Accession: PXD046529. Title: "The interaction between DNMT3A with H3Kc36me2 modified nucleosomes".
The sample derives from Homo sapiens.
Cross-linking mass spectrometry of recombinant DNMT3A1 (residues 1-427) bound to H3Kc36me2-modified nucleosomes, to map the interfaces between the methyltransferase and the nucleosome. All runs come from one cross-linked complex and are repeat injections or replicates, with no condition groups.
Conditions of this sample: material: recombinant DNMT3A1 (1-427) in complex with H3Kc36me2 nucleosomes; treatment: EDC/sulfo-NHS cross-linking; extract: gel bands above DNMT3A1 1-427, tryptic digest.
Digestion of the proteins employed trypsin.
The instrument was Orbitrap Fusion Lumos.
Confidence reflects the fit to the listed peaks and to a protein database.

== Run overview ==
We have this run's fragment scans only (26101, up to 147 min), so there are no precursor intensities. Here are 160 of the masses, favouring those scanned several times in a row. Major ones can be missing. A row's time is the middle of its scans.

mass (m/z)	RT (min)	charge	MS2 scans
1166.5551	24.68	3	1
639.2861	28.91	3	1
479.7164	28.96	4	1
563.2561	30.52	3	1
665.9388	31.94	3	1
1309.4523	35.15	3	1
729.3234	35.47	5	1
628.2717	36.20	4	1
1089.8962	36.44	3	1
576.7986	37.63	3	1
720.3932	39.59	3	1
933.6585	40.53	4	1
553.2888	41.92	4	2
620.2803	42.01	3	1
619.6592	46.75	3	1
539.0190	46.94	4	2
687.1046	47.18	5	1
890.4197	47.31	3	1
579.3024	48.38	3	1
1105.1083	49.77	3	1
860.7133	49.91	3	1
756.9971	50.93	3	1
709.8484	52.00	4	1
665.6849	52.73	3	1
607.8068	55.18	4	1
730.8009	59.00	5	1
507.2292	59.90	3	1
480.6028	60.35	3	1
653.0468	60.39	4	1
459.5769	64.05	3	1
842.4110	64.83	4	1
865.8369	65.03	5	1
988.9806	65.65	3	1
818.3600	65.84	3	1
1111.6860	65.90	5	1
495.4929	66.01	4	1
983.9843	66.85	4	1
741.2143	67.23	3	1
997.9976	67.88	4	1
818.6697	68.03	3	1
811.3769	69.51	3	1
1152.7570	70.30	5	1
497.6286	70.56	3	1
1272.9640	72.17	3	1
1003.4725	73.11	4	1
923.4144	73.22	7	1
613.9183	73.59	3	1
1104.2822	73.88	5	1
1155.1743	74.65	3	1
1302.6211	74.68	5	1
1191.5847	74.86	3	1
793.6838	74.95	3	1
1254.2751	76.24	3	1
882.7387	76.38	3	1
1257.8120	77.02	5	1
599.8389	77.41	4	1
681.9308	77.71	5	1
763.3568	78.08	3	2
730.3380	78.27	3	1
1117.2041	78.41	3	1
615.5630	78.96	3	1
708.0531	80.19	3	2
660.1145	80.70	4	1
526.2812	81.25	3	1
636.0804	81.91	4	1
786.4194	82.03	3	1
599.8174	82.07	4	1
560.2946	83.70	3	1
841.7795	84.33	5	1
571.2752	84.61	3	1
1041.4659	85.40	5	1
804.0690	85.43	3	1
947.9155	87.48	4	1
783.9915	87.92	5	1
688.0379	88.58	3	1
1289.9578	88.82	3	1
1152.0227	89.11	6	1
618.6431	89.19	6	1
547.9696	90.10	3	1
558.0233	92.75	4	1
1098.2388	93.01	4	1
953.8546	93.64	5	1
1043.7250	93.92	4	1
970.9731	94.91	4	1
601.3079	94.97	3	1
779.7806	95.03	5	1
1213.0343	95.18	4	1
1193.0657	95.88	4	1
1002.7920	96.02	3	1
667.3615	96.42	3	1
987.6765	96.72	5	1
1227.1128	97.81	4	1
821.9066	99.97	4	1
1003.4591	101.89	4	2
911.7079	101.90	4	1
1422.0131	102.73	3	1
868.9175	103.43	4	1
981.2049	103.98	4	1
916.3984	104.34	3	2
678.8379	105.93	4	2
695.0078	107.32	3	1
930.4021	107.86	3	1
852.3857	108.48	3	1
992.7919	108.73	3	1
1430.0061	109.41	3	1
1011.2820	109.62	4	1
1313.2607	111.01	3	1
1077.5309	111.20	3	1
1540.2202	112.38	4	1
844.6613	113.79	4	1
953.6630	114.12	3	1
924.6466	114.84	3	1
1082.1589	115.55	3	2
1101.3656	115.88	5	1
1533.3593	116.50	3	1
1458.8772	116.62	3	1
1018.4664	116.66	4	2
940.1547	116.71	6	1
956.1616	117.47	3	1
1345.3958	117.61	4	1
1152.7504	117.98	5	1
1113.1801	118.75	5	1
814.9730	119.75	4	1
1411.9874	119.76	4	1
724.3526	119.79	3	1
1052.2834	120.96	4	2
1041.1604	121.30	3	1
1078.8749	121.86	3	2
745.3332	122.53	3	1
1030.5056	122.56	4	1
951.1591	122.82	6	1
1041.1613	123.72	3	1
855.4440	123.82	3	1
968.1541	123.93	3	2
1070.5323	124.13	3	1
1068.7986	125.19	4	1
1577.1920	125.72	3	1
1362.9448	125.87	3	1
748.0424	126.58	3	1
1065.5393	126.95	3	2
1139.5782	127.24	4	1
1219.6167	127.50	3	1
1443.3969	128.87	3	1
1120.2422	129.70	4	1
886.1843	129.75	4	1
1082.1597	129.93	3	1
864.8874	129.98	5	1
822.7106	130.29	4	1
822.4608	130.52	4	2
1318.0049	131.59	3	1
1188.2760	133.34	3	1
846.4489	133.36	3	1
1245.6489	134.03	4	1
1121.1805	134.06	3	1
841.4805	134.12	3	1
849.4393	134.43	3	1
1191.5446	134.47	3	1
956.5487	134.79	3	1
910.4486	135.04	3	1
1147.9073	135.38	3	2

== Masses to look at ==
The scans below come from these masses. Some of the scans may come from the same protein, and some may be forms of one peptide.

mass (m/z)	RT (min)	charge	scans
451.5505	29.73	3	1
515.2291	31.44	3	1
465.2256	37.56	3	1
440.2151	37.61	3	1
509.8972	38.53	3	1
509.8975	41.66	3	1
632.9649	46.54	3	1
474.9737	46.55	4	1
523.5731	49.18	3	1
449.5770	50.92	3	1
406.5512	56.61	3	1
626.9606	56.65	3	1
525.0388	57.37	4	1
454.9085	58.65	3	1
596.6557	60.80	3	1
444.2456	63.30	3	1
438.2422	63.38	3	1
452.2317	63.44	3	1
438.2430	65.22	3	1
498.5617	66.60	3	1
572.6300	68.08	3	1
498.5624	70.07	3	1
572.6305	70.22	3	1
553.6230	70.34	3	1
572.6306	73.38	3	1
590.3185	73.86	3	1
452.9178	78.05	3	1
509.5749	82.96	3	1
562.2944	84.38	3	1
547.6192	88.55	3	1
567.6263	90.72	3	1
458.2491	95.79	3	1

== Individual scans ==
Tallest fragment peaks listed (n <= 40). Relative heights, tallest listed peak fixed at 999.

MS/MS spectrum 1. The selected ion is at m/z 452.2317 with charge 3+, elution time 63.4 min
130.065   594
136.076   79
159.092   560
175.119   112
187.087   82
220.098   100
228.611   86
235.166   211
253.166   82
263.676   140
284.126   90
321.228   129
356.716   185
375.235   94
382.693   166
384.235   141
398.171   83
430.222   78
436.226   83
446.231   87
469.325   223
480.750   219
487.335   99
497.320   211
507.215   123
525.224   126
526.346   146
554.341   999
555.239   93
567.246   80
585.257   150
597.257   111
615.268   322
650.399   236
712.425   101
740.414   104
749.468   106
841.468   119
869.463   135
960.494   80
Proposed sequence: LRGGLGWESSLR plus an aluminium ion in place of three protons (+23.958 Da), site not determined
ID confidence: probable
Assignments: 175.119 is y1, 375.235 is y3, 615.268 is y5, 384.235 is b4, 497.320 is b5, 554.341 is b6, 740.414 is b7, 597.257 is y5-H2O, 253.166 is b2-NH3, 469.325 is a5, 526.346 is a6, 712.425 is a7, 446.231 is p-H2O³⁺, 159.092 is immonium W

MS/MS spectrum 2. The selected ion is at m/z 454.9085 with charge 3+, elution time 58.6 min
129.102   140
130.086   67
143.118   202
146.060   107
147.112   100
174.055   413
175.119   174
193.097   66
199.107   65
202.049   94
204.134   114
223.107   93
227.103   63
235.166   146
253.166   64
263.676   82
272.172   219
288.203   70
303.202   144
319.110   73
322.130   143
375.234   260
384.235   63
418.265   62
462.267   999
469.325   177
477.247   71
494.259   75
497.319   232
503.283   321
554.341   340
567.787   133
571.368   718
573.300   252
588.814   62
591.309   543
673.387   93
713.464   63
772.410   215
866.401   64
Relative to scan 1, this peptide measures about 8.03 Da heavier. The peaks in common include scan 1's b4, b5, b6, y1 and y3.
Proposed sequence: LRGGLGW[Dioxidation]ESSLR
ID confidence: probable
Assignments: 175.119 is y1, 288.203 is y2, 375.234 is y3, 462.267 is y4, 591.309 is y5, 866.401 is y7, 384.235 is b4, 497.319 is b5, 554.341 is b6, 772.410 is b7, 573.300 is y5-H2O, 253.166 is b2-NH3, 469.325 is a5

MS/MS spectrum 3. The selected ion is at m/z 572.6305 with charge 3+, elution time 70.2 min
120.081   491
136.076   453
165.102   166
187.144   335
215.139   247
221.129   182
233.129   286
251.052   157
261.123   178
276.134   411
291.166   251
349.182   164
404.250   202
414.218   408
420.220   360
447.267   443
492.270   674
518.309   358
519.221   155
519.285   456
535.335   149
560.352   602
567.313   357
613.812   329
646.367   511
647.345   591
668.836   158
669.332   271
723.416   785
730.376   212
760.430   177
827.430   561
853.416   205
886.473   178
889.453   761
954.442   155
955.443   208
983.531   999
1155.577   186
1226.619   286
Proposed sequence: LTFQAGDPYYISK[Carbamidomethyl]R
ID confidence: favoured
Assignments: 447.267 is y3, 560.352 is y4, 723.416 is y5, 886.473 is y6, 983.531 is y7, 492.270 is y7²⁺, 1155.577 is y9, 1226.619 is y10, 613.812 is y10²⁺, 215.139 is b2, 668.836 is y11-H2O²⁺, 669.332 is y11-NH3²⁺, 187.144 is a2, 233.129 is internal-PY-CO, 261.123 is internal-PY, 276.134 is internal-FQ, 120.081 is immonium F, 136.076 is immonium Y

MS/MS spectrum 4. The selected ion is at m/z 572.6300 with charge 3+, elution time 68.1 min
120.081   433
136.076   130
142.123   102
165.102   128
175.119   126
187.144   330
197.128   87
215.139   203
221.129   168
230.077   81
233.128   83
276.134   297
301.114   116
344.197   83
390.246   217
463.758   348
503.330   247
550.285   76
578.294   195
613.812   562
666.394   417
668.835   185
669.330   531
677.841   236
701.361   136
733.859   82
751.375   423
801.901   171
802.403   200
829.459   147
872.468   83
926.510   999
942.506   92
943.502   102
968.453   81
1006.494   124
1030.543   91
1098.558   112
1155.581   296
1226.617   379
Proposed sequence: LTFQAGD[Carbamidomethyl]PYYISKR
ID confidence: probable
Assignments: 175.119 is y1, 390.246 is y3, 503.330 is y4, 666.394 is y5, 829.459 is y6, 926.510 is y7, 463.758 is y7²⁺, 1098.558 is y8, 1155.581 is y9, 578.294 is y9²⁺, 1226.617 is y10, 613.812 is y10²⁺, 677.841 is y11²⁺, 751.375 is y12²⁺, 801.901 is y13²⁺, 215.139 is b2, 668.835 is y11-H2O²⁺, 669.330 is y11-NH3²⁺, 197.128 is b2-H2O, 344.197 is b3-H2O, 187.144 is a2, 230.077 is internal-GD[Carbamidomethyl], 276.134 is internal-FQ, 301.114 is internal-AGD[Carbamidomethyl], 120.081 is immonium F, 136.076 is immonium Y, 802.403 is y13²⁺ iso1

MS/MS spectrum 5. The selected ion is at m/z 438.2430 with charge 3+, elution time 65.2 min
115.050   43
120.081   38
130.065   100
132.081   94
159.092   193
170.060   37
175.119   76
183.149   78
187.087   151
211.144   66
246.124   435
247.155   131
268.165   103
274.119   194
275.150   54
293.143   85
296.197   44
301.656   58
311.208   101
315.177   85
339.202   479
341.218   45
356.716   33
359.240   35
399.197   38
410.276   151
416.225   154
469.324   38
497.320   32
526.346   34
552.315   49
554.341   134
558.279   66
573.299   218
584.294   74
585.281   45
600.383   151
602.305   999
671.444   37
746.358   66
Proposed sequence: LRGGLGWE[Dehydrated]SSLR
ID confidence: outside chance
Close rivals: LRGGLGWESS[Dehydrated]LR [outside chance]; LRGGLGWES[Dehydrated]SLR [outside chance]
Localization is not certain.
Assignments (best match): 175.119 is y1, 573.299 is y5, 497.320 is b5, 554.341 is b6, 469.324 is a5, 526.346 is a6, 159.092 is immonium W

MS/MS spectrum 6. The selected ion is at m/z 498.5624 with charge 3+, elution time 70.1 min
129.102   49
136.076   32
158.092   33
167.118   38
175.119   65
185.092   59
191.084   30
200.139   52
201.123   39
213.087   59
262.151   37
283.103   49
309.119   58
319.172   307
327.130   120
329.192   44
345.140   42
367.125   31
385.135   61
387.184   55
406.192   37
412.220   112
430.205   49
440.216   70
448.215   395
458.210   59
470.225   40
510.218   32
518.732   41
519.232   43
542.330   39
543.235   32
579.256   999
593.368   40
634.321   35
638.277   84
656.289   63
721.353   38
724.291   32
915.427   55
Proposed sequence: none found

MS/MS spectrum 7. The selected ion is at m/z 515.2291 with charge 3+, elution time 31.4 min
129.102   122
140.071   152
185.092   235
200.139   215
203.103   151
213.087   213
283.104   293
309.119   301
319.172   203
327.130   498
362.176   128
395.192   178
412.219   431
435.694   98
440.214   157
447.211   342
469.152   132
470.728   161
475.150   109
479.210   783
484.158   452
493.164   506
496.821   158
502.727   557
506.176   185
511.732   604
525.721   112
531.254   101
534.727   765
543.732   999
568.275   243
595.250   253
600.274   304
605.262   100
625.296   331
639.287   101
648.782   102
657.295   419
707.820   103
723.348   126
Proposed sequence: ETNIESM[Oxidation]KM[Oxidation]EGSR
ID confidence: secure
Assignments: 319.172 is y3, 595.250 is y5, 723.348 is y6, 362.176 is y6²⁺, 435.694 is y7²⁺, 479.210 is y8²⁺, 543.732 is y9²⁺, 600.274 is y10²⁺, 657.295 is y11²⁺, 707.820 is y12²⁺, 531.254 is y5-CH4SO, 447.211 is y8-CH4SO²⁺, 511.732 is y9-CH4SO²⁺, 534.727 is y9-H2O²⁺, 568.275 is y10-CH4SO²⁺, 625.296 is y11-CH4SO²⁺, 648.782 is y11-NH3²⁺, 213.087 is b2-H2O, 327.130 is b3-H2O, 440.214 is b4-H2O, 203.103 is a2

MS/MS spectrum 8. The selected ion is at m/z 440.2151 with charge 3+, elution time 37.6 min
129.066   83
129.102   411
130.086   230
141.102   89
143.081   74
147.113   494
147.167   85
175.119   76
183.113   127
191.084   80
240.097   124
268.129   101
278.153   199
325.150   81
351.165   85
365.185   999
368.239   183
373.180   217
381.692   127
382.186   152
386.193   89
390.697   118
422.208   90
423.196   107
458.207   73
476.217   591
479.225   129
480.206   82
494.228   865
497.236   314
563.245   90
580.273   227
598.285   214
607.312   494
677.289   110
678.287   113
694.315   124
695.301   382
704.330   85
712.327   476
Proposed sequence: [Glu->pyro-Glu]-EQKETNIESMK
ID confidence: favoured
Assignments: 147.113 is y1, 278.153 is y2, 365.185 is y3, 494.228 is y4, 607.312 is y5, 240.097 is b2, 497.236 is b4, 598.285 is b5, 712.327 is b6, 129.102 is y1-H2O, 130.086 is y1-NH3, 476.217 is y4-H2O, 704.330 is y6-NH3, 351.165 is b3-NH3, 479.225 is b4-H2O, 480.206 is b4-NH3, 580.273 is b5-H2O, 694.315 is b6-H2O, 695.301 is b6-NH3

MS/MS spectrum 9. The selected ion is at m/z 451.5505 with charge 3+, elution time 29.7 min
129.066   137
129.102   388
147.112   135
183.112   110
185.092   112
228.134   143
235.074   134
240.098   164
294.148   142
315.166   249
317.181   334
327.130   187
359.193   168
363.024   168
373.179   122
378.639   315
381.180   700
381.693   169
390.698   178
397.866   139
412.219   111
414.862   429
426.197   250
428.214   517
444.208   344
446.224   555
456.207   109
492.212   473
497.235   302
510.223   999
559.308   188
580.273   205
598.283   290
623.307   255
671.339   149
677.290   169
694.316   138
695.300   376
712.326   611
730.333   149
Proposed sequence: EQKETNIESM[Oxidation]K
ID confidence: secure
Assignments: 147.112 is y1, 294.148 is y2, 381.180 is y3, 510.223 is y4, 623.307 is y5, 730.333 is b6, 129.102 is y1-H2O, 317.181 is y3-CH4SO, 446.224 is y4-CH4SO, 492.212 is y4-H2O, 559.308 is y5-CH4SO, 240.098 is b2-H2O, 185.092 is b3-NH3²⁺, 497.235 is b4-H2O, 598.283 is b5-H2O, 712.326 is b6-H2O, 228.134 is internal-NI, 235.074 is internal-SM[Oxidation], 359.193 is internal-KET, 444.208 is internal-NIES

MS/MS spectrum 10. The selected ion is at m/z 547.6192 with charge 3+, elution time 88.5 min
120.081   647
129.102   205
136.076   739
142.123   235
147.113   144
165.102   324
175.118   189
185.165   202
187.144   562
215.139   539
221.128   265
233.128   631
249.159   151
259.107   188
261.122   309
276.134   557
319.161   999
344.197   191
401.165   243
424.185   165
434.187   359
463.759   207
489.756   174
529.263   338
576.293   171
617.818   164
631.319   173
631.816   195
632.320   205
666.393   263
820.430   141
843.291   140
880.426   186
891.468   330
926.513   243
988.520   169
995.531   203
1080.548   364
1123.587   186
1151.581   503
Proposed sequence: LTFQAGD[Dehydrated]PYYISKR
ID confidence: uncertain
Assignments: 175.118 is y1, 666.393 is y5, 926.513 is y7, 463.759 is y7²⁺, 1080.548 is y9, 1151.581 is y10, 576.293 is y10²⁺, 215.139 is b2, 631.319 is y11-H2O²⁺, 631.816 is y11-NH3²⁺, 344.197 is b3-H2O, 187.144 is a2, 233.128 is internal-PY-CO, 261.122 is internal-PY, 276.134 is internal-FQ, 424.185 is internal-PYY, 120.081 is immonium F, 136.076 is immonium Y, 632.320 is y11-NH3²⁺ iso1

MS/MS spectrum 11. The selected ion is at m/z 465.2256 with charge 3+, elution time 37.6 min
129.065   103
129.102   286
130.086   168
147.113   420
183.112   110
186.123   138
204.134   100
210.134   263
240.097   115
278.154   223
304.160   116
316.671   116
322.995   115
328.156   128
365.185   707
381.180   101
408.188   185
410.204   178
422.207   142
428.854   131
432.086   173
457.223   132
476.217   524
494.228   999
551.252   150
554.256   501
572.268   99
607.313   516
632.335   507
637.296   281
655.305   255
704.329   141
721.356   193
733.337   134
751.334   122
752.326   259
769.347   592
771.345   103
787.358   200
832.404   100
Proposed sequence: EQKE[Carbamidomethyl]TNIESMK
ID confidence: favoured
Close rivals: EQK[Carbamidomethyl]ETNIESMK [outside chance]
Localization is not certain.
Assignments (best match): 147.113 is y1, 278.154 is y2, 365.185 is y3, 494.228 is y4, 607.313 is y5, 304.160 is y5²⁺, 721.356 is y6, 572.268 is b4, 787.358 is b6, 129.102 is y1-H2O, 130.086 is y1-NH3, 476.217 is y4-H2O, 704.329 is y6-NH3, 240.097 is b2-H2O, 554.256 is b4-H2O, 655.305 is b5-H2O, 328.156 is b5-H2O²⁺, 769.347 is b6-H2O

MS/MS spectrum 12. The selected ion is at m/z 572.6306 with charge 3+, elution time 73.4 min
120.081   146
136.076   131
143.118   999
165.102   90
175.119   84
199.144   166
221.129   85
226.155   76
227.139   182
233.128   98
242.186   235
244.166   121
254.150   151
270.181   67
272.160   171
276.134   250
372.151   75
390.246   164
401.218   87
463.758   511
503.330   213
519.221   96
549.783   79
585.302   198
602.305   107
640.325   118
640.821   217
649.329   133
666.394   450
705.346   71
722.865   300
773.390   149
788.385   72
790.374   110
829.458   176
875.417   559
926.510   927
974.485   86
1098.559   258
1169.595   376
The same precursor as scan 4, but 5 min later. A modification may sit on another residue here, which would move the fragments between the two sites. Recurring here: scan 4's y1, y3, y4, y5, y6, y7 and y7²⁺.
Proposed sequence: [Carbamidomethyl]-LTFQAGDPYYISKR
ID confidence: probable
Assignments: 175.119 is y1, 390.246 is y3, 503.330 is y4, 666.394 is y5, 829.458 is y6, 926.510 is y7, 463.758 is y7²⁺, 1098.559 is y9, 549.783 is y9²⁺, 1169.595 is y10, 585.302 is y10²⁺, 649.329 is y11²⁺, 722.865 is y12²⁺, 773.390 is y13²⁺, 272.160 is b2, 790.374 is b7, 640.325 is y11-H2O²⁺, 640.821 is y11-NH3²⁺, 254.150 is b2-H2O, 401.218 is b3-H2O, 143.118 is a1, 244.166 is a2, 276.134 is internal-FQ, 372.151 is internal-QAGD, 120.081 is immonium F, 136.076 is immonium Y

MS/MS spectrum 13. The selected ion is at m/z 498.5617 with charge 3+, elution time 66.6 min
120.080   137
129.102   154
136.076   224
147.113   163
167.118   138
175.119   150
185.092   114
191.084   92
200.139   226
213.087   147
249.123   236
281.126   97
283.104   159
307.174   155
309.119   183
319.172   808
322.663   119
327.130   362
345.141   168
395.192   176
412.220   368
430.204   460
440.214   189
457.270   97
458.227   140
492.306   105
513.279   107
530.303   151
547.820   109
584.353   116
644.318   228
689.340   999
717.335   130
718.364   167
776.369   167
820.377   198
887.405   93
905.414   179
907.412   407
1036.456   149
Proposed sequence: ETNIESMKME[Dehydrated]GSR
ID confidence: probable
Assignments: 175.119 is y1, 319.172 is y3, 430.204 is y4, 281.126 is y5²⁺, 689.340 is y6, 820.377 is y7, 907.412 is y8, 1036.456 is y9, 345.141 is b3, 458.227 is b4, 213.087 is b2-H2O, 327.130 is b3-H2O, 440.214 is b4-H2O

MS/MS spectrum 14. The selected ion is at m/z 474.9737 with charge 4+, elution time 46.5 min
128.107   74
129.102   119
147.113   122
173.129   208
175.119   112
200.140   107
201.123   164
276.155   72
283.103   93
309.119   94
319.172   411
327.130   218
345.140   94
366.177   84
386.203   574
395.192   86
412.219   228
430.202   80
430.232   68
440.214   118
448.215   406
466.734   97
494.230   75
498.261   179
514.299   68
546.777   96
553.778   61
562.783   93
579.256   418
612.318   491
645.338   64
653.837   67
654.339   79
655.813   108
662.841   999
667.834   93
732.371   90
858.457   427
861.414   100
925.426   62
Proposed sequence: EQKETNIESMKMEGSR
ID confidence: probable
Assignments: 175.119 is y1, 319.172 is y3, 448.215 is y4, 579.256 is y5, 925.426 is y8, 386.203 is b3, 440.214 is b11³⁺, 430.202 is y4-H2O, 327.130 is internal-ETN-H2O, 345.140 is internal-ETN

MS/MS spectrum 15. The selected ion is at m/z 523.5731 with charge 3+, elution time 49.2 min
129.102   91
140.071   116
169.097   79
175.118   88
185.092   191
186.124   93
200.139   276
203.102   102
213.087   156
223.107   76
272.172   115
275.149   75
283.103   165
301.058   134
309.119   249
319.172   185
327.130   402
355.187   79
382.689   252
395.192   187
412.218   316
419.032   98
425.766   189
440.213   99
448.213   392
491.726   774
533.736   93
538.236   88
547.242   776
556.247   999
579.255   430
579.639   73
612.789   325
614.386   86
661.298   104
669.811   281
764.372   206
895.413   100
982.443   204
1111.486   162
Compared with scan 7, this peptide measures about 25.03 Da heavier. Shared peaks include that scan's y3. Shifted by that mass, divided by the ion's charge: scan 7's y8²⁺ to 491.726, y9²⁺ to 556.247, y10²⁺ to 612.789, y11²⁺ to 669.811.
Proposed sequence: ETNIESMK[Carbamidomethyl]MEGSR
ID confidence: probable
Assignments: 175.118 is y1, 319.172 is y3, 448.213 is y4, 579.255 is y5, 764.372 is y6, 382.689 is y6²⁺, 895.413 is y7, 982.443 is y8, 491.726 is y8²⁺, 1111.486 is y9, 556.247 is y9²⁺, 612.789 is y10²⁺, 669.811 is y11²⁺, 547.242 is y9-H2O²⁺, 661.298 is y11-NH3²⁺, 213.087 is b2-H2O, 327.130 is b3-H2O, 440.213 is b4-H2O, 203.102 is a2

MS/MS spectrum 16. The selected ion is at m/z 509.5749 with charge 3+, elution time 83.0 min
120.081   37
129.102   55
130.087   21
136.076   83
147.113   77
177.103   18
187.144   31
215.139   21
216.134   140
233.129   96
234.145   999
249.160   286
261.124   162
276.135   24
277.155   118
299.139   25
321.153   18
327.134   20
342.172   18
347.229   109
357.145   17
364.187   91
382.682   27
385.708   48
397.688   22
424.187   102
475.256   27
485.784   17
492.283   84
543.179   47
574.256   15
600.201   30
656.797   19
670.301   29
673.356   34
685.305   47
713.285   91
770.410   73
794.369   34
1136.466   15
Proposed sequence: LTFQAGDPYYISK, carrying an aluminium ion in place of three protons (+23.958 Da) at an undetermined site
ID confidence: probable
Assignments: 147.113 is y1, 234.145 is y2, 347.229 is y3, 673.356 is y5, 770.410 is y6, 385.708 is y6²⁺, 656.797 is y11²⁺, 215.139 is b2, 129.102 is y1-H2O, 130.087 is y1-NH3, 216.134 is y2-H2O, 492.283 is y4-H2O, 574.256 is y10-H2O²⁺, 187.144 is a2, 233.129 is internal-PY-CO, 249.160 is internal-YI-CO, 261.124 is internal-PY, 276.135 is internal-FQ, 277.155 is internal-YI, 299.139 is internal-YY-CO, 327.134 is internal-YY, 364.187 is internal-YIS, 424.187 is internal-PYY, 120.081 is immonium F, 136.076 is immonium Y

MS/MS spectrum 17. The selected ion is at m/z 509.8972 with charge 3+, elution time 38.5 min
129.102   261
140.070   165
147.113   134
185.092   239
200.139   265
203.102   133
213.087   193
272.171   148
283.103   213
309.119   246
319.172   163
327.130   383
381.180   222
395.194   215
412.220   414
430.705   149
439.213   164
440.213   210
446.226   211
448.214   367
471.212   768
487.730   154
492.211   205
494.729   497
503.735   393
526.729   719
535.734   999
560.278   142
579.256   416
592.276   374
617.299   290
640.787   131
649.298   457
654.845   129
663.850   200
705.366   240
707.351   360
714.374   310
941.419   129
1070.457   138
Compared with scan 7, the neutral mass is about 16.00 Da lighter. The peaks in common include scan 7's y3. Shifted by that mass, divided by the ion's charge: scan 7's y5 to 579.256, y6 to 707.351, y8²⁺ to 471.212, y9²⁺ to 535.734, y10²⁺ to 592.276.
Proposed sequence: ETNIESM[Oxidation]KMEGSR
ID confidence: secure
Assignments: 319.172 is y3, 448.214 is y4, 579.256 is y5, 707.351 is y6, 941.419 is y8, 471.212 is y8²⁺, 1070.457 is y9, 535.734 is y9²⁺, 592.276 is y10²⁺, 649.298 is y11²⁺, 439.213 is y8-CH4SO²⁺, 503.735 is y9-CH4SO²⁺, 526.729 is y9-H2O²⁺, 560.278 is y10-CH4SO²⁺, 617.299 is y11-CH4SO²⁺, 640.787 is y11-NH3²⁺, 213.087 is b2-H2O, 327.130 is b3-H2O, 440.213 is b4-H2O, 203.102 is a2, 492.211 is internal-ESM[Oxidation]K

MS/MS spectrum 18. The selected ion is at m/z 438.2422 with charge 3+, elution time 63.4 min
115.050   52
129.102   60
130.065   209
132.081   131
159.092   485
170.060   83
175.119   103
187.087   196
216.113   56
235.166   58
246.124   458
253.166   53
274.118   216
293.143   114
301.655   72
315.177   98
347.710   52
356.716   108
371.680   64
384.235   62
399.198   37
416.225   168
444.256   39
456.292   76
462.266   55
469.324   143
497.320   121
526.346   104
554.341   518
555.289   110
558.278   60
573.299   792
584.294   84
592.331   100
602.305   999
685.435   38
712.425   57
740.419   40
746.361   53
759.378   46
Against scan 1, this peptide measures about 41.97 Da lighter. Shared peaks include that scan's b4, b5, b6, b7 and y1. Moved by the same mass: that scan's y5 to 573.299.
Proposed sequence: LRGGLGWE[Dehydrated]SSLR
ID confidence: favoured
Assignments: 175.119 is y1, 462.266 is y4, 573.299 is y5, 759.378 is y6, 384.235 is b4, 497.320 is b5, 554.341 is b6, 740.419 is b7, 444.256 is y4-H2O, 555.289 is y5-H2O, 371.680 is y6-NH3²⁺, 253.166 is b2-NH3, 469.324 is a5, 526.346 is a6, 712.425 is a7, 159.092 is immonium W

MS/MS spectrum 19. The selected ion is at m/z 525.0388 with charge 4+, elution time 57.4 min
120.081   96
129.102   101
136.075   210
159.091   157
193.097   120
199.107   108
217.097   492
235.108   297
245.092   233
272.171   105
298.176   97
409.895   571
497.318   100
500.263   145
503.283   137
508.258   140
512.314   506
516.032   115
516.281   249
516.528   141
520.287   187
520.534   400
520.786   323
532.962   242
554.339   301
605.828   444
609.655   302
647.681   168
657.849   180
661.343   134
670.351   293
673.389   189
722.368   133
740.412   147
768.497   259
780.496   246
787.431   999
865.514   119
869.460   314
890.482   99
Proposed sequence: LRGGLGWESSLRQRPMPR picked at isotope +1
ID confidence: probable
Assignments: 272.171 is y2, 500.263 is y4, 409.895 is y10³⁺, 609.655 is y16³⁺, 497.318 is b5, 554.339 is b6, 740.412 is b7, 869.460 is b8, 532.962 is b14³⁺, 605.828 is y10-NH3²⁺, 670.351 is y11-NH3²⁺, 520.287 is p-H2O⁴⁺, 520.534 is p-NH3⁴⁺, 159.091 is immonium W, 520.786 is p-NH3⁴⁺ iso1

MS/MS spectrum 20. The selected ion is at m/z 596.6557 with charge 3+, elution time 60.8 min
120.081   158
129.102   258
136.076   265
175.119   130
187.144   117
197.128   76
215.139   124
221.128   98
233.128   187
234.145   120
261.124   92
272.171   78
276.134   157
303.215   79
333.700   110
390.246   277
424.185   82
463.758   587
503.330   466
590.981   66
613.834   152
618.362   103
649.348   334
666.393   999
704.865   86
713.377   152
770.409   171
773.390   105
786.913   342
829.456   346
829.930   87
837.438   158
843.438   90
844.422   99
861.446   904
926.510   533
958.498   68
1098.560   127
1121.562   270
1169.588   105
Proposed sequence: LTFQAGDPYYISKRK picked at isotope +1
ID confidence: probable
Assignments: 303.215 is y2, 613.834 is y10²⁺, 649.348 is y11²⁺, 713.377 is y12²⁺, 786.913 is y13²⁺, 837.438 is y14²⁺, 215.139 is b2, 129.102 is y1-H2O, 704.865 is y12-NH3²⁺, 197.128 is b2-H2O, 187.144 is a2, 424.185 is internal-PYY, 120.081 is immonium F, 136.076 is immonium Y

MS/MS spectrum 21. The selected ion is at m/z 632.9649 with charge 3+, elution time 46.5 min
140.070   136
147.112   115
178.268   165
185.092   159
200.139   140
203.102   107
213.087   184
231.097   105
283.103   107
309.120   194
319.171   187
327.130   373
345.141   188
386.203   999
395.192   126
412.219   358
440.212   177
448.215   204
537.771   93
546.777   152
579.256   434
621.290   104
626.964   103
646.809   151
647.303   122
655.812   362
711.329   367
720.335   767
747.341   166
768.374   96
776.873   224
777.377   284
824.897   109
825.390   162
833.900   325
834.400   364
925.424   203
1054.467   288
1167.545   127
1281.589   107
The same neutral mass as scan 14, at another charge and at about the same time. Recurring here: scan 14's b3, y3, y4, y5 and y8.
Proposed sequence: EQKETNIESMKMEGSR
ID confidence: secure
Assignments: 319.171 is y3, 448.215 is y4, 579.256 is y5, 925.424 is y8, 1054.467 is y9, 1167.545 is y10, 1281.589 is y11, 386.203 is b3, 747.341 is y13-H2O²⁺, 185.092 is b3-NH3²⁺, 626.964 is p-H2O³⁺, 327.130 is internal-ETN-H2O, 345.141 is internal-ETN

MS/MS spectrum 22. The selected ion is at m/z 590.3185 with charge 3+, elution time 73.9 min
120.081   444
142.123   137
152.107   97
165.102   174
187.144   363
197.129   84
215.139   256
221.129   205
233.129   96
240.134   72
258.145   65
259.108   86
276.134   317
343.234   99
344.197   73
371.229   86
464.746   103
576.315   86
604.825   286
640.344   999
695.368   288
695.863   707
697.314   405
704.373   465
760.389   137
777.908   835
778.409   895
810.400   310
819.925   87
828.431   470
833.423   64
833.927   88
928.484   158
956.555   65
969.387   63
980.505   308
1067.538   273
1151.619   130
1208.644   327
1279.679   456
Proposed sequence: LTFQAGD[Dehydrated]PYYISKRK
ID confidence: outside chance
Close rivals: LTFQAGDPYYIS[Dehydrated]KRK [outside chance]
Localization is not certain.
Assignments (best match): 1151.619 is y9, 576.315 is y9²⁺, 1208.644 is y10, 604.825 is y10²⁺, 1279.679 is y11, 640.344 is y11²⁺, 704.373 is y12²⁺, 777.908 is y13²⁺, 828.431 is y14²⁺, 215.139 is b2, 695.368 is y12-H2O²⁺, 695.863 is y12-NH3²⁺, 819.925 is y14-NH3²⁺, 197.129 is b2-H2O, 344.197 is b3-H2O, 187.144 is a2, 276.134 is internal-FQ, 120.081 is immonium F, 778.409 is y13²⁺ iso1

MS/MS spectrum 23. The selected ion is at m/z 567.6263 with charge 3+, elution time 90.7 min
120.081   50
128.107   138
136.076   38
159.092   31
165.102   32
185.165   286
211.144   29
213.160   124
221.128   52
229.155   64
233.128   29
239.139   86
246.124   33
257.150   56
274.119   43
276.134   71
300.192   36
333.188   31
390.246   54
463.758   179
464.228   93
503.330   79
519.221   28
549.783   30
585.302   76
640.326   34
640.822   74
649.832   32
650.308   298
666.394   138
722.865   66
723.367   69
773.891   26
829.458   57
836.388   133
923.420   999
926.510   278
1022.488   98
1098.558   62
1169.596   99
Against scan 4, the neutral mass is about 15.01 Da lighter. Shared peaks include scan 4's y3, y4, y5, y6, y7 and y7²⁺.
Proposed sequence: [Acetyl]-LTFQAGDPYYISKR
ID confidence: probable
Assignments: 390.246 is y3, 503.330 is y4, 666.394 is y5, 829.458 is y6, 926.510 is y7, 463.758 is y7²⁺, 1098.558 is y9, 549.783 is y9²⁺, 1169.596 is y10, 585.302 is y10²⁺, 722.865 is y12²⁺, 257.150 is b2, 640.326 is y11-H2O²⁺, 640.822 is y11-NH3²⁺, 239.139 is b2-H2O, 128.107 is a1, 229.155 is a2, 120.081 is immonium F, 136.076 is immonium Y, 723.367 is y12²⁺ iso1

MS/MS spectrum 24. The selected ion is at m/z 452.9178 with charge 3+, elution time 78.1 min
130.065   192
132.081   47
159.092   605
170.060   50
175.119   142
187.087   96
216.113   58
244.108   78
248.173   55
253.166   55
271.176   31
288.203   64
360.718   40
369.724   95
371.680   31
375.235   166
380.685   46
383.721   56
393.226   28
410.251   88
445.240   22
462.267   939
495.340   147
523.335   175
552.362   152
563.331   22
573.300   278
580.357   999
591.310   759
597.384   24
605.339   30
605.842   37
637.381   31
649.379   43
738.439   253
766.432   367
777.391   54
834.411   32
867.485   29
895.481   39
Compared with scan 2, this peptide measures about 5.97 Da lighter. Recurring here: that scan's y1, y2, y3, y4 and y5. Shifted by that mass: scan 2's b7 to 766.432.
Proposed sequence: [Delta:H(2)C(2)]-LRGGLGWESSLR
ID confidence: favoured
Assignments: 175.119 is y1, 288.203 is y2, 375.235 is y3, 462.267 is y4, 591.310 is y5, 777.391 is y6, 834.411 is y7, 410.251 is b4, 523.335 is b5, 580.357 is b6, 766.432 is b7, 383.721 is b7²⁺, 895.481 is b8, 271.176 is y2-NH3, 445.240 is y4-NH3, 573.300 is y5-H2O, 380.685 is y6-NH3²⁺, 393.226 is b4-NH3, 253.166 is b5-H2O²⁺, 563.331 is b6-NH3, 495.340 is a5, 552.362 is a6, 738.439 is a7, 867.485 is a8, 216.113 is internal-GW-CO, 244.108 is internal-GW, 159.092 is immonium W

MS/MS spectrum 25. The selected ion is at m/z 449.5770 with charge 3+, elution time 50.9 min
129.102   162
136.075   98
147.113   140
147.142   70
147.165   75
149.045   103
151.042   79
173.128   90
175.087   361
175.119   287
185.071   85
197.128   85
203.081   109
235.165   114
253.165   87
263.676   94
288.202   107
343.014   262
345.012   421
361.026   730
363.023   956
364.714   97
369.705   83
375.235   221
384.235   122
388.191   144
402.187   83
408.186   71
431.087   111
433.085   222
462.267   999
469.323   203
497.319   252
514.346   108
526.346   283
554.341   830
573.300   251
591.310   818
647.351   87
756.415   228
Relative to scan 1, the neutral mass is about 7.96 Da lighter. Recurring here: that scan's b4, b5, b6, y1 and y3.
Proposed sequence: LRGGLGW[Oxidation]ESSLR
ID confidence: probable
Assignments: 175.119 is y1, 288.202 is y2, 375.235 is y3, 462.267 is y4, 591.310 is y5, 384.235 is b4, 497.319 is b5, 554.341 is b6, 756.415 is b7, 573.300 is y5-H2O, 388.191 is y6-H2O²⁺, 253.165 is b2-NH3, 369.705 is b7-H2O²⁺, 469.323 is a5, 526.346 is a6

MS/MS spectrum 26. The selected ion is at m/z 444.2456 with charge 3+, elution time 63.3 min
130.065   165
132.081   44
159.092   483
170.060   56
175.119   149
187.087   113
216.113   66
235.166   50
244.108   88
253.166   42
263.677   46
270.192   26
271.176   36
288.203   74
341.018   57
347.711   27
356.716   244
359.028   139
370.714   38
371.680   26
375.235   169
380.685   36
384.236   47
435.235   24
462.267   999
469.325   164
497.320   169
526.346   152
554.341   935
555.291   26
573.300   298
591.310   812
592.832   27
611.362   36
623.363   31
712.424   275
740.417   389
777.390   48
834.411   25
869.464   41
Against scan 25, the neutral mass is about 15.99 Da lighter. Recurring here: that scan's b4, b5, b6, y1, y2, y3, y4 and y5. Shifted by that mass: scan 25's b7 to 740.417.
Proposed sequence: LRGGLGWESSLR
ID confidence: secure
Assignments: 175.119 is y1, 288.203 is y2, 375.235 is y3, 462.267 is y4, 591.310 is y5, 777.390 is y6, 834.411 is y7, 270.192 is b2, 384.236 is b4, 497.320 is b5, 554.341 is b6, 740.417 is b7, 370.714 is b7²⁺, 869.464 is b8, 435.235 is b8²⁺, 271.176 is y2-NH3, 573.300 is y5-H2O, 380.685 is y6-NH3²⁺, 253.166 is b2-NH3, 469.325 is a5, 526.346 is a6, 712.424 is a7, 216.113 is internal-GW-CO, 244.108 is internal-GW, 159.092 is immonium W

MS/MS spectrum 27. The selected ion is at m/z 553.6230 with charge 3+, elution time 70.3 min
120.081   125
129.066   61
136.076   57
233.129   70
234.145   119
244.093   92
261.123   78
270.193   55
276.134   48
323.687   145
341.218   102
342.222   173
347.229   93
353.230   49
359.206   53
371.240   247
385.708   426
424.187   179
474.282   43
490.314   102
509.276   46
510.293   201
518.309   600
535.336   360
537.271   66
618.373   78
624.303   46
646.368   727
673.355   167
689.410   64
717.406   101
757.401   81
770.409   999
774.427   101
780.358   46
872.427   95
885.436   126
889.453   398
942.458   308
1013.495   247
Relative to scan 16, this peptide measures about 132.14 Da heavier. The peaks in common include that scan's y2, y3, y5, y6 and y6²⁺.
Proposed sequence: RLTFQAGDPYYISK
ID confidence: secure
Assignments: 234.145 is y2, 347.229 is y3, 510.293 is y4, 673.355 is y5, 770.409 is y6, 385.708 is y6²⁺, 885.436 is y7, 942.458 is y8, 1013.495 is y9, 270.193 is b2, 371.240 is b3, 518.309 is b4, 646.368 is b5, 323.687 is b5²⁺, 717.406 is b6, 359.206 is b6²⁺, 774.427 is b7, 889.453 is b8, 353.230 is b3-H2O, 757.401 is b7-NH3, 872.427 is b8-NH3, 490.314 is a4, 618.373 is a5, 689.410 is a6, 129.066 is internal-AG, 233.129 is internal-PY-CO, 244.093 is internal-AGD, 261.123 is internal-PY, 276.134 is internal-FQ, 424.187 is internal-PYY, 537.271 is internal-PYYI, 624.303 is internal-PYYIS, 120.081 is immonium F, 136.076 is immonium Y

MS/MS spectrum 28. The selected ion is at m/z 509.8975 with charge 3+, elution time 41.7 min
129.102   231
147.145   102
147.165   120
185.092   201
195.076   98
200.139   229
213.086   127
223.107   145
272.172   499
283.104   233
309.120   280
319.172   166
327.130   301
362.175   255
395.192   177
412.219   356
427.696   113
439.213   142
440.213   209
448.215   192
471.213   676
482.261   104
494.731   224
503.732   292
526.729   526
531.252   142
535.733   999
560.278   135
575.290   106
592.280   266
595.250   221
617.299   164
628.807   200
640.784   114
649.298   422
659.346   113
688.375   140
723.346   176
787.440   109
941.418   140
The same precursor as scan 17, but 3 min later. A modification may sit on another residue here, which would move the fragments between the two sites. The peaks in common include scan 17's y3, y4, y8, y8²⁺, y9²⁺, y10²⁺ and y11²⁺.
Proposed sequence: ETNIESMKM[Oxidation]EGSR
ID confidence: secure
Assignments: 319.172 is y3, 448.215 is y4, 595.250 is y5, 723.346 is y6, 362.175 is y6²⁺, 427.696 is y7²⁺, 941.418 is y8, 471.213 is y8²⁺, 535.733 is y9²⁺, 592.280 is y10²⁺, 649.298 is y11²⁺, 531.252 is y5-CH4SO, 659.346 is y6-CH4SO, 439.213 is y8-CH4SO²⁺, 503.732 is y9-CH4SO²⁺, 526.729 is y9-H2O²⁺, 560.278 is y10-CH4SO²⁺, 617.299 is y11-CH4SO²⁺, 640.784 is y11-NH3²⁺, 213.086 is b2-H2O, 327.130 is b3-H2O, 440.213 is b4-H2O

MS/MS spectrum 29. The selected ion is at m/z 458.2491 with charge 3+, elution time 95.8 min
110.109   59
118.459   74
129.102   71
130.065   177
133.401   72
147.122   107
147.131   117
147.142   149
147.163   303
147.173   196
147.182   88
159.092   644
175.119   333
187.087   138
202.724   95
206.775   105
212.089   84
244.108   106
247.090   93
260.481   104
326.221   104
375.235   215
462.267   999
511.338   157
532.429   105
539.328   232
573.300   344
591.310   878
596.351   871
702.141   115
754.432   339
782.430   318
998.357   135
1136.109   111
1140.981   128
Against scan 26, the neutral mass is about 42.01 Da heavier. Shared peaks include scan 26's y1, y3, y4 and y5. Shifted by that mass: that scan's b5 to 539.328, b6 to 596.351, b7 to 782.430.
Proposed sequence: [Acetyl]-LRGGLGWESSLR
ID confidence: favoured
Assignments: 175.119 is y1, 375.235 is y3, 462.267 is y4, 591.310 is y5, 539.328 is b5, 596.351 is b6, 782.430 is b7, 573.300 is y5-H2O, 511.338 is a5, 754.432 is a7, 244.108 is internal-GW, 159.092 is immonium W

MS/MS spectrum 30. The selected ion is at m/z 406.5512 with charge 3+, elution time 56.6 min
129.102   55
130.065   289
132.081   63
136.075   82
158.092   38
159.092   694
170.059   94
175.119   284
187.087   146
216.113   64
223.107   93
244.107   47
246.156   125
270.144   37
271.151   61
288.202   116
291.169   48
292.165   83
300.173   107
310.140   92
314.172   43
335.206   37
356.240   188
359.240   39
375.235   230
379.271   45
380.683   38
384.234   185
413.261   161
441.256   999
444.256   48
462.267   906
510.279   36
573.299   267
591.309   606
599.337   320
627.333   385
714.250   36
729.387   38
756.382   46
Compared with scan 26, the neutral mass is about 113.08 Da lighter. Recurring here: scan 26's y1, y2, y3, y4 and y5. Moved by the same mass, divided by the ion's charge: that scan's b4 to 271.151 (b3 here), b5 to 384.234 (b4 here), b6 to 441.256 (b5 here), b7 to 627.333 (b6 here), b7²⁺ to 314.172 (b6²⁺ here).
Proposed sequence: RGGLGWESSLR
ID confidence: secure
Assignments: 175.119 is y1, 288.202 is y2, 375.235 is y3, 462.267 is y4, 591.309 is y5, 271.151 is b3, 384.234 is b4, 441.256 is b5, 627.333 is b6, 314.172 is b6²⁺, 756.382 is b7, 158.092 is y1-NH3, 444.256 is y4-H2O, 573.299 is y5-H2O, 380.683 is y6-NH3²⁺, 356.240 is a4, 413.261 is a5, 599.337 is a6, 216.113 is internal-GW-CO, 244.107 is internal-GW, 159.092 is immonium W

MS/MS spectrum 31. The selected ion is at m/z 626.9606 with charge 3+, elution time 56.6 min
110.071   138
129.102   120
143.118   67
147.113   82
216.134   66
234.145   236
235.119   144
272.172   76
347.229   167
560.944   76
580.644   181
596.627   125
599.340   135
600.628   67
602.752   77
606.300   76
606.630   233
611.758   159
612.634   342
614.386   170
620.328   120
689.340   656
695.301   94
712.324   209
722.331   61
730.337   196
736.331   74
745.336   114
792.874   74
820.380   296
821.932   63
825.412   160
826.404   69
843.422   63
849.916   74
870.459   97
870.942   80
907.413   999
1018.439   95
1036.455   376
Proposed sequence: unassigned

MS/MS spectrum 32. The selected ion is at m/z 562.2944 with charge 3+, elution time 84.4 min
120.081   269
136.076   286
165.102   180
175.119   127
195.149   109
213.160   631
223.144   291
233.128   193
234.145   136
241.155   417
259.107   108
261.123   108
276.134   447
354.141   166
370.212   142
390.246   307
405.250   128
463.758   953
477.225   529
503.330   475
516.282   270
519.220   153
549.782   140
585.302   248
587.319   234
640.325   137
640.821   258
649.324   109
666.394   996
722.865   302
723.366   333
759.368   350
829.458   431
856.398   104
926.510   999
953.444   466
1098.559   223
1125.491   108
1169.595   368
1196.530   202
Against scan 4, the neutral mass is about 31.01 Da lighter. Recurring here: scan 4's y1, y3, y4, y5, y6, y7 and y7²⁺.
Proposed sequence: [Delta:H(2)C(2)]-LTFQAGDPYYISKR
ID confidence: probable
Assignments: 175.119 is y1, 390.246 is y3, 503.330 is y4, 666.394 is y5, 829.458 is y6, 926.510 is y7, 463.758 is y7²⁺, 1098.559 is y9, 549.782 is y9²⁺, 1169.595 is y10, 585.302 is y10²⁺, 649.324 is y11²⁺, 722.865 is y12²⁺, 241.155 is b2, 516.282 is b4, 587.319 is b5, 759.368 is b7, 640.325 is y11-H2O²⁺, 640.821 is y11-NH3²⁺, 223.144 is b2-H2O, 370.212 is b3-H2O, 213.160 is a2, 233.128 is internal-PY-CO, 261.123 is internal-PY, 276.134 is internal-FQ, 120.081 is immonium F, 136.076 is immonium Y, 723.366 is y12²⁺ iso1

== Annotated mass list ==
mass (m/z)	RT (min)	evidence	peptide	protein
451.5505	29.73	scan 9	EQKETNIESM[Oxidation]K	DNMT3A
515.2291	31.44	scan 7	ETNIESM[Oxidation]KM[Oxidation]EGSR	DNMT3A
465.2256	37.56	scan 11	EQKE[Carbamidomethyl]TNIESMK (uncertain)	DNMT3A, if the peptide is right
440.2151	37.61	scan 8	[Glu->pyro-Glu]-EQKETNIESMK (uncertain)	DNMT3A, if the peptide is right
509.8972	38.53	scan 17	ETNIESM[Oxidation]KMEGSR	DNMT3A
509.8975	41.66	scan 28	ETNIESMKM[Oxidation]EGSR	DNMT3A
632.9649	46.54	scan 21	EQKETNIESMKMEGSR	DNMT3A
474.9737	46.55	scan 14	EQKETNIESMKMEGSR	DNMT3A
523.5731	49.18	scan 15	ETNIESMK[Carbamidomethyl]MEGSR	DNMT3A
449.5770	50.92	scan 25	LRGGLGW[Oxidation]ESSLR	DNMT3A
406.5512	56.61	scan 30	RGGLGWESSLR	DNMT3A
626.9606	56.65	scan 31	unassigned	-
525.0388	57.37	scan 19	LRGGLGWESSLRQRPMPR picked at isotope +1	DNMT3A
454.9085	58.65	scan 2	LRGGLGW[Dioxidation]ESSLR	DNMT3A
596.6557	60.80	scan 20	LTFQAGDPYYISKRK picked at isotope +1	DNMT3A
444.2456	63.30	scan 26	LRGGLGWESSLR	DNMT3A
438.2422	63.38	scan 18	LRGGLGWE[Dehydrated]SSLR (uncertain)	DNMT3A, if the peptide is right
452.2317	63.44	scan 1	LRGGLGWESSLR, carrying an aluminium ion in place of three protons (+23.958 Da) at an undetermined site	DNMT3A
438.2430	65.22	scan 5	LRGGLGWE[Dehydrated]SSLR (only a guess)	DNMT3A, if the peptide is right
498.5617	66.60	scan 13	ETNIESMKME[Dehydrated]GSR	DNMT3A
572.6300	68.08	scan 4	LTFQAGD[Carbamidomethyl]PYYISKR	DNMT3A
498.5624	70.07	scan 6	unassigned	-
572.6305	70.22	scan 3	LTFQAGDPYYISK[Carbamidomethyl]R (uncertain)	DNMT3A, if the peptide is right
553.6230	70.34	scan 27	RLTFQAGDPYYISK	DNMT3A
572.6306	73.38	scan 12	[Carbamidomethyl]-LTFQAGDPYYISKR	DNMT3A
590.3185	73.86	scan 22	LTFQAGD[Dehydrated]PYYISKRK (only a guess)	DNMT3A, if the peptide is right
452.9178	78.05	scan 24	[Delta:H(2)C(2)]-LRGGLGWESSLR (uncertain)	DNMT3A, if the peptide is right
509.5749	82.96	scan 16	LTFQAGDPYYISK and an aluminium ion in place of three protons (+23.958 Da), position not fixed by the fragments	DNMT3A
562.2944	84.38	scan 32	[Delta:H(2)C(2)]-LTFQAGDPYYISKR	DNMT3A
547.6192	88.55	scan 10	LTFQAGD[Dehydrated]PYYISKR (only a guess)	DNMT3A, if the peptide is right
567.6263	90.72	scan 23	[Acetyl]-LTFQAGDPYYISKR	DNMT3A
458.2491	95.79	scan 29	[Acetyl]-LRGGLGWESSLR (uncertain)	DNMT3A, if the peptide is right

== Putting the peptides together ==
- Scans 1, 2, 4, 7, 9, 12, 13, 14, 15, 16, 17, 19, 20, 21, 23, 25, 26, 27, 28, 30 and 32: 10 peptides of DNA (cytosine-5)-methyltransferase 3A (DNMT3A, Q9Y6K1). These scans cover residues 152-167 and 170-202 of its 912 residues. Scans 3, 5, 8, 10, 11, 18, 22, 24 and 29 may belong here too.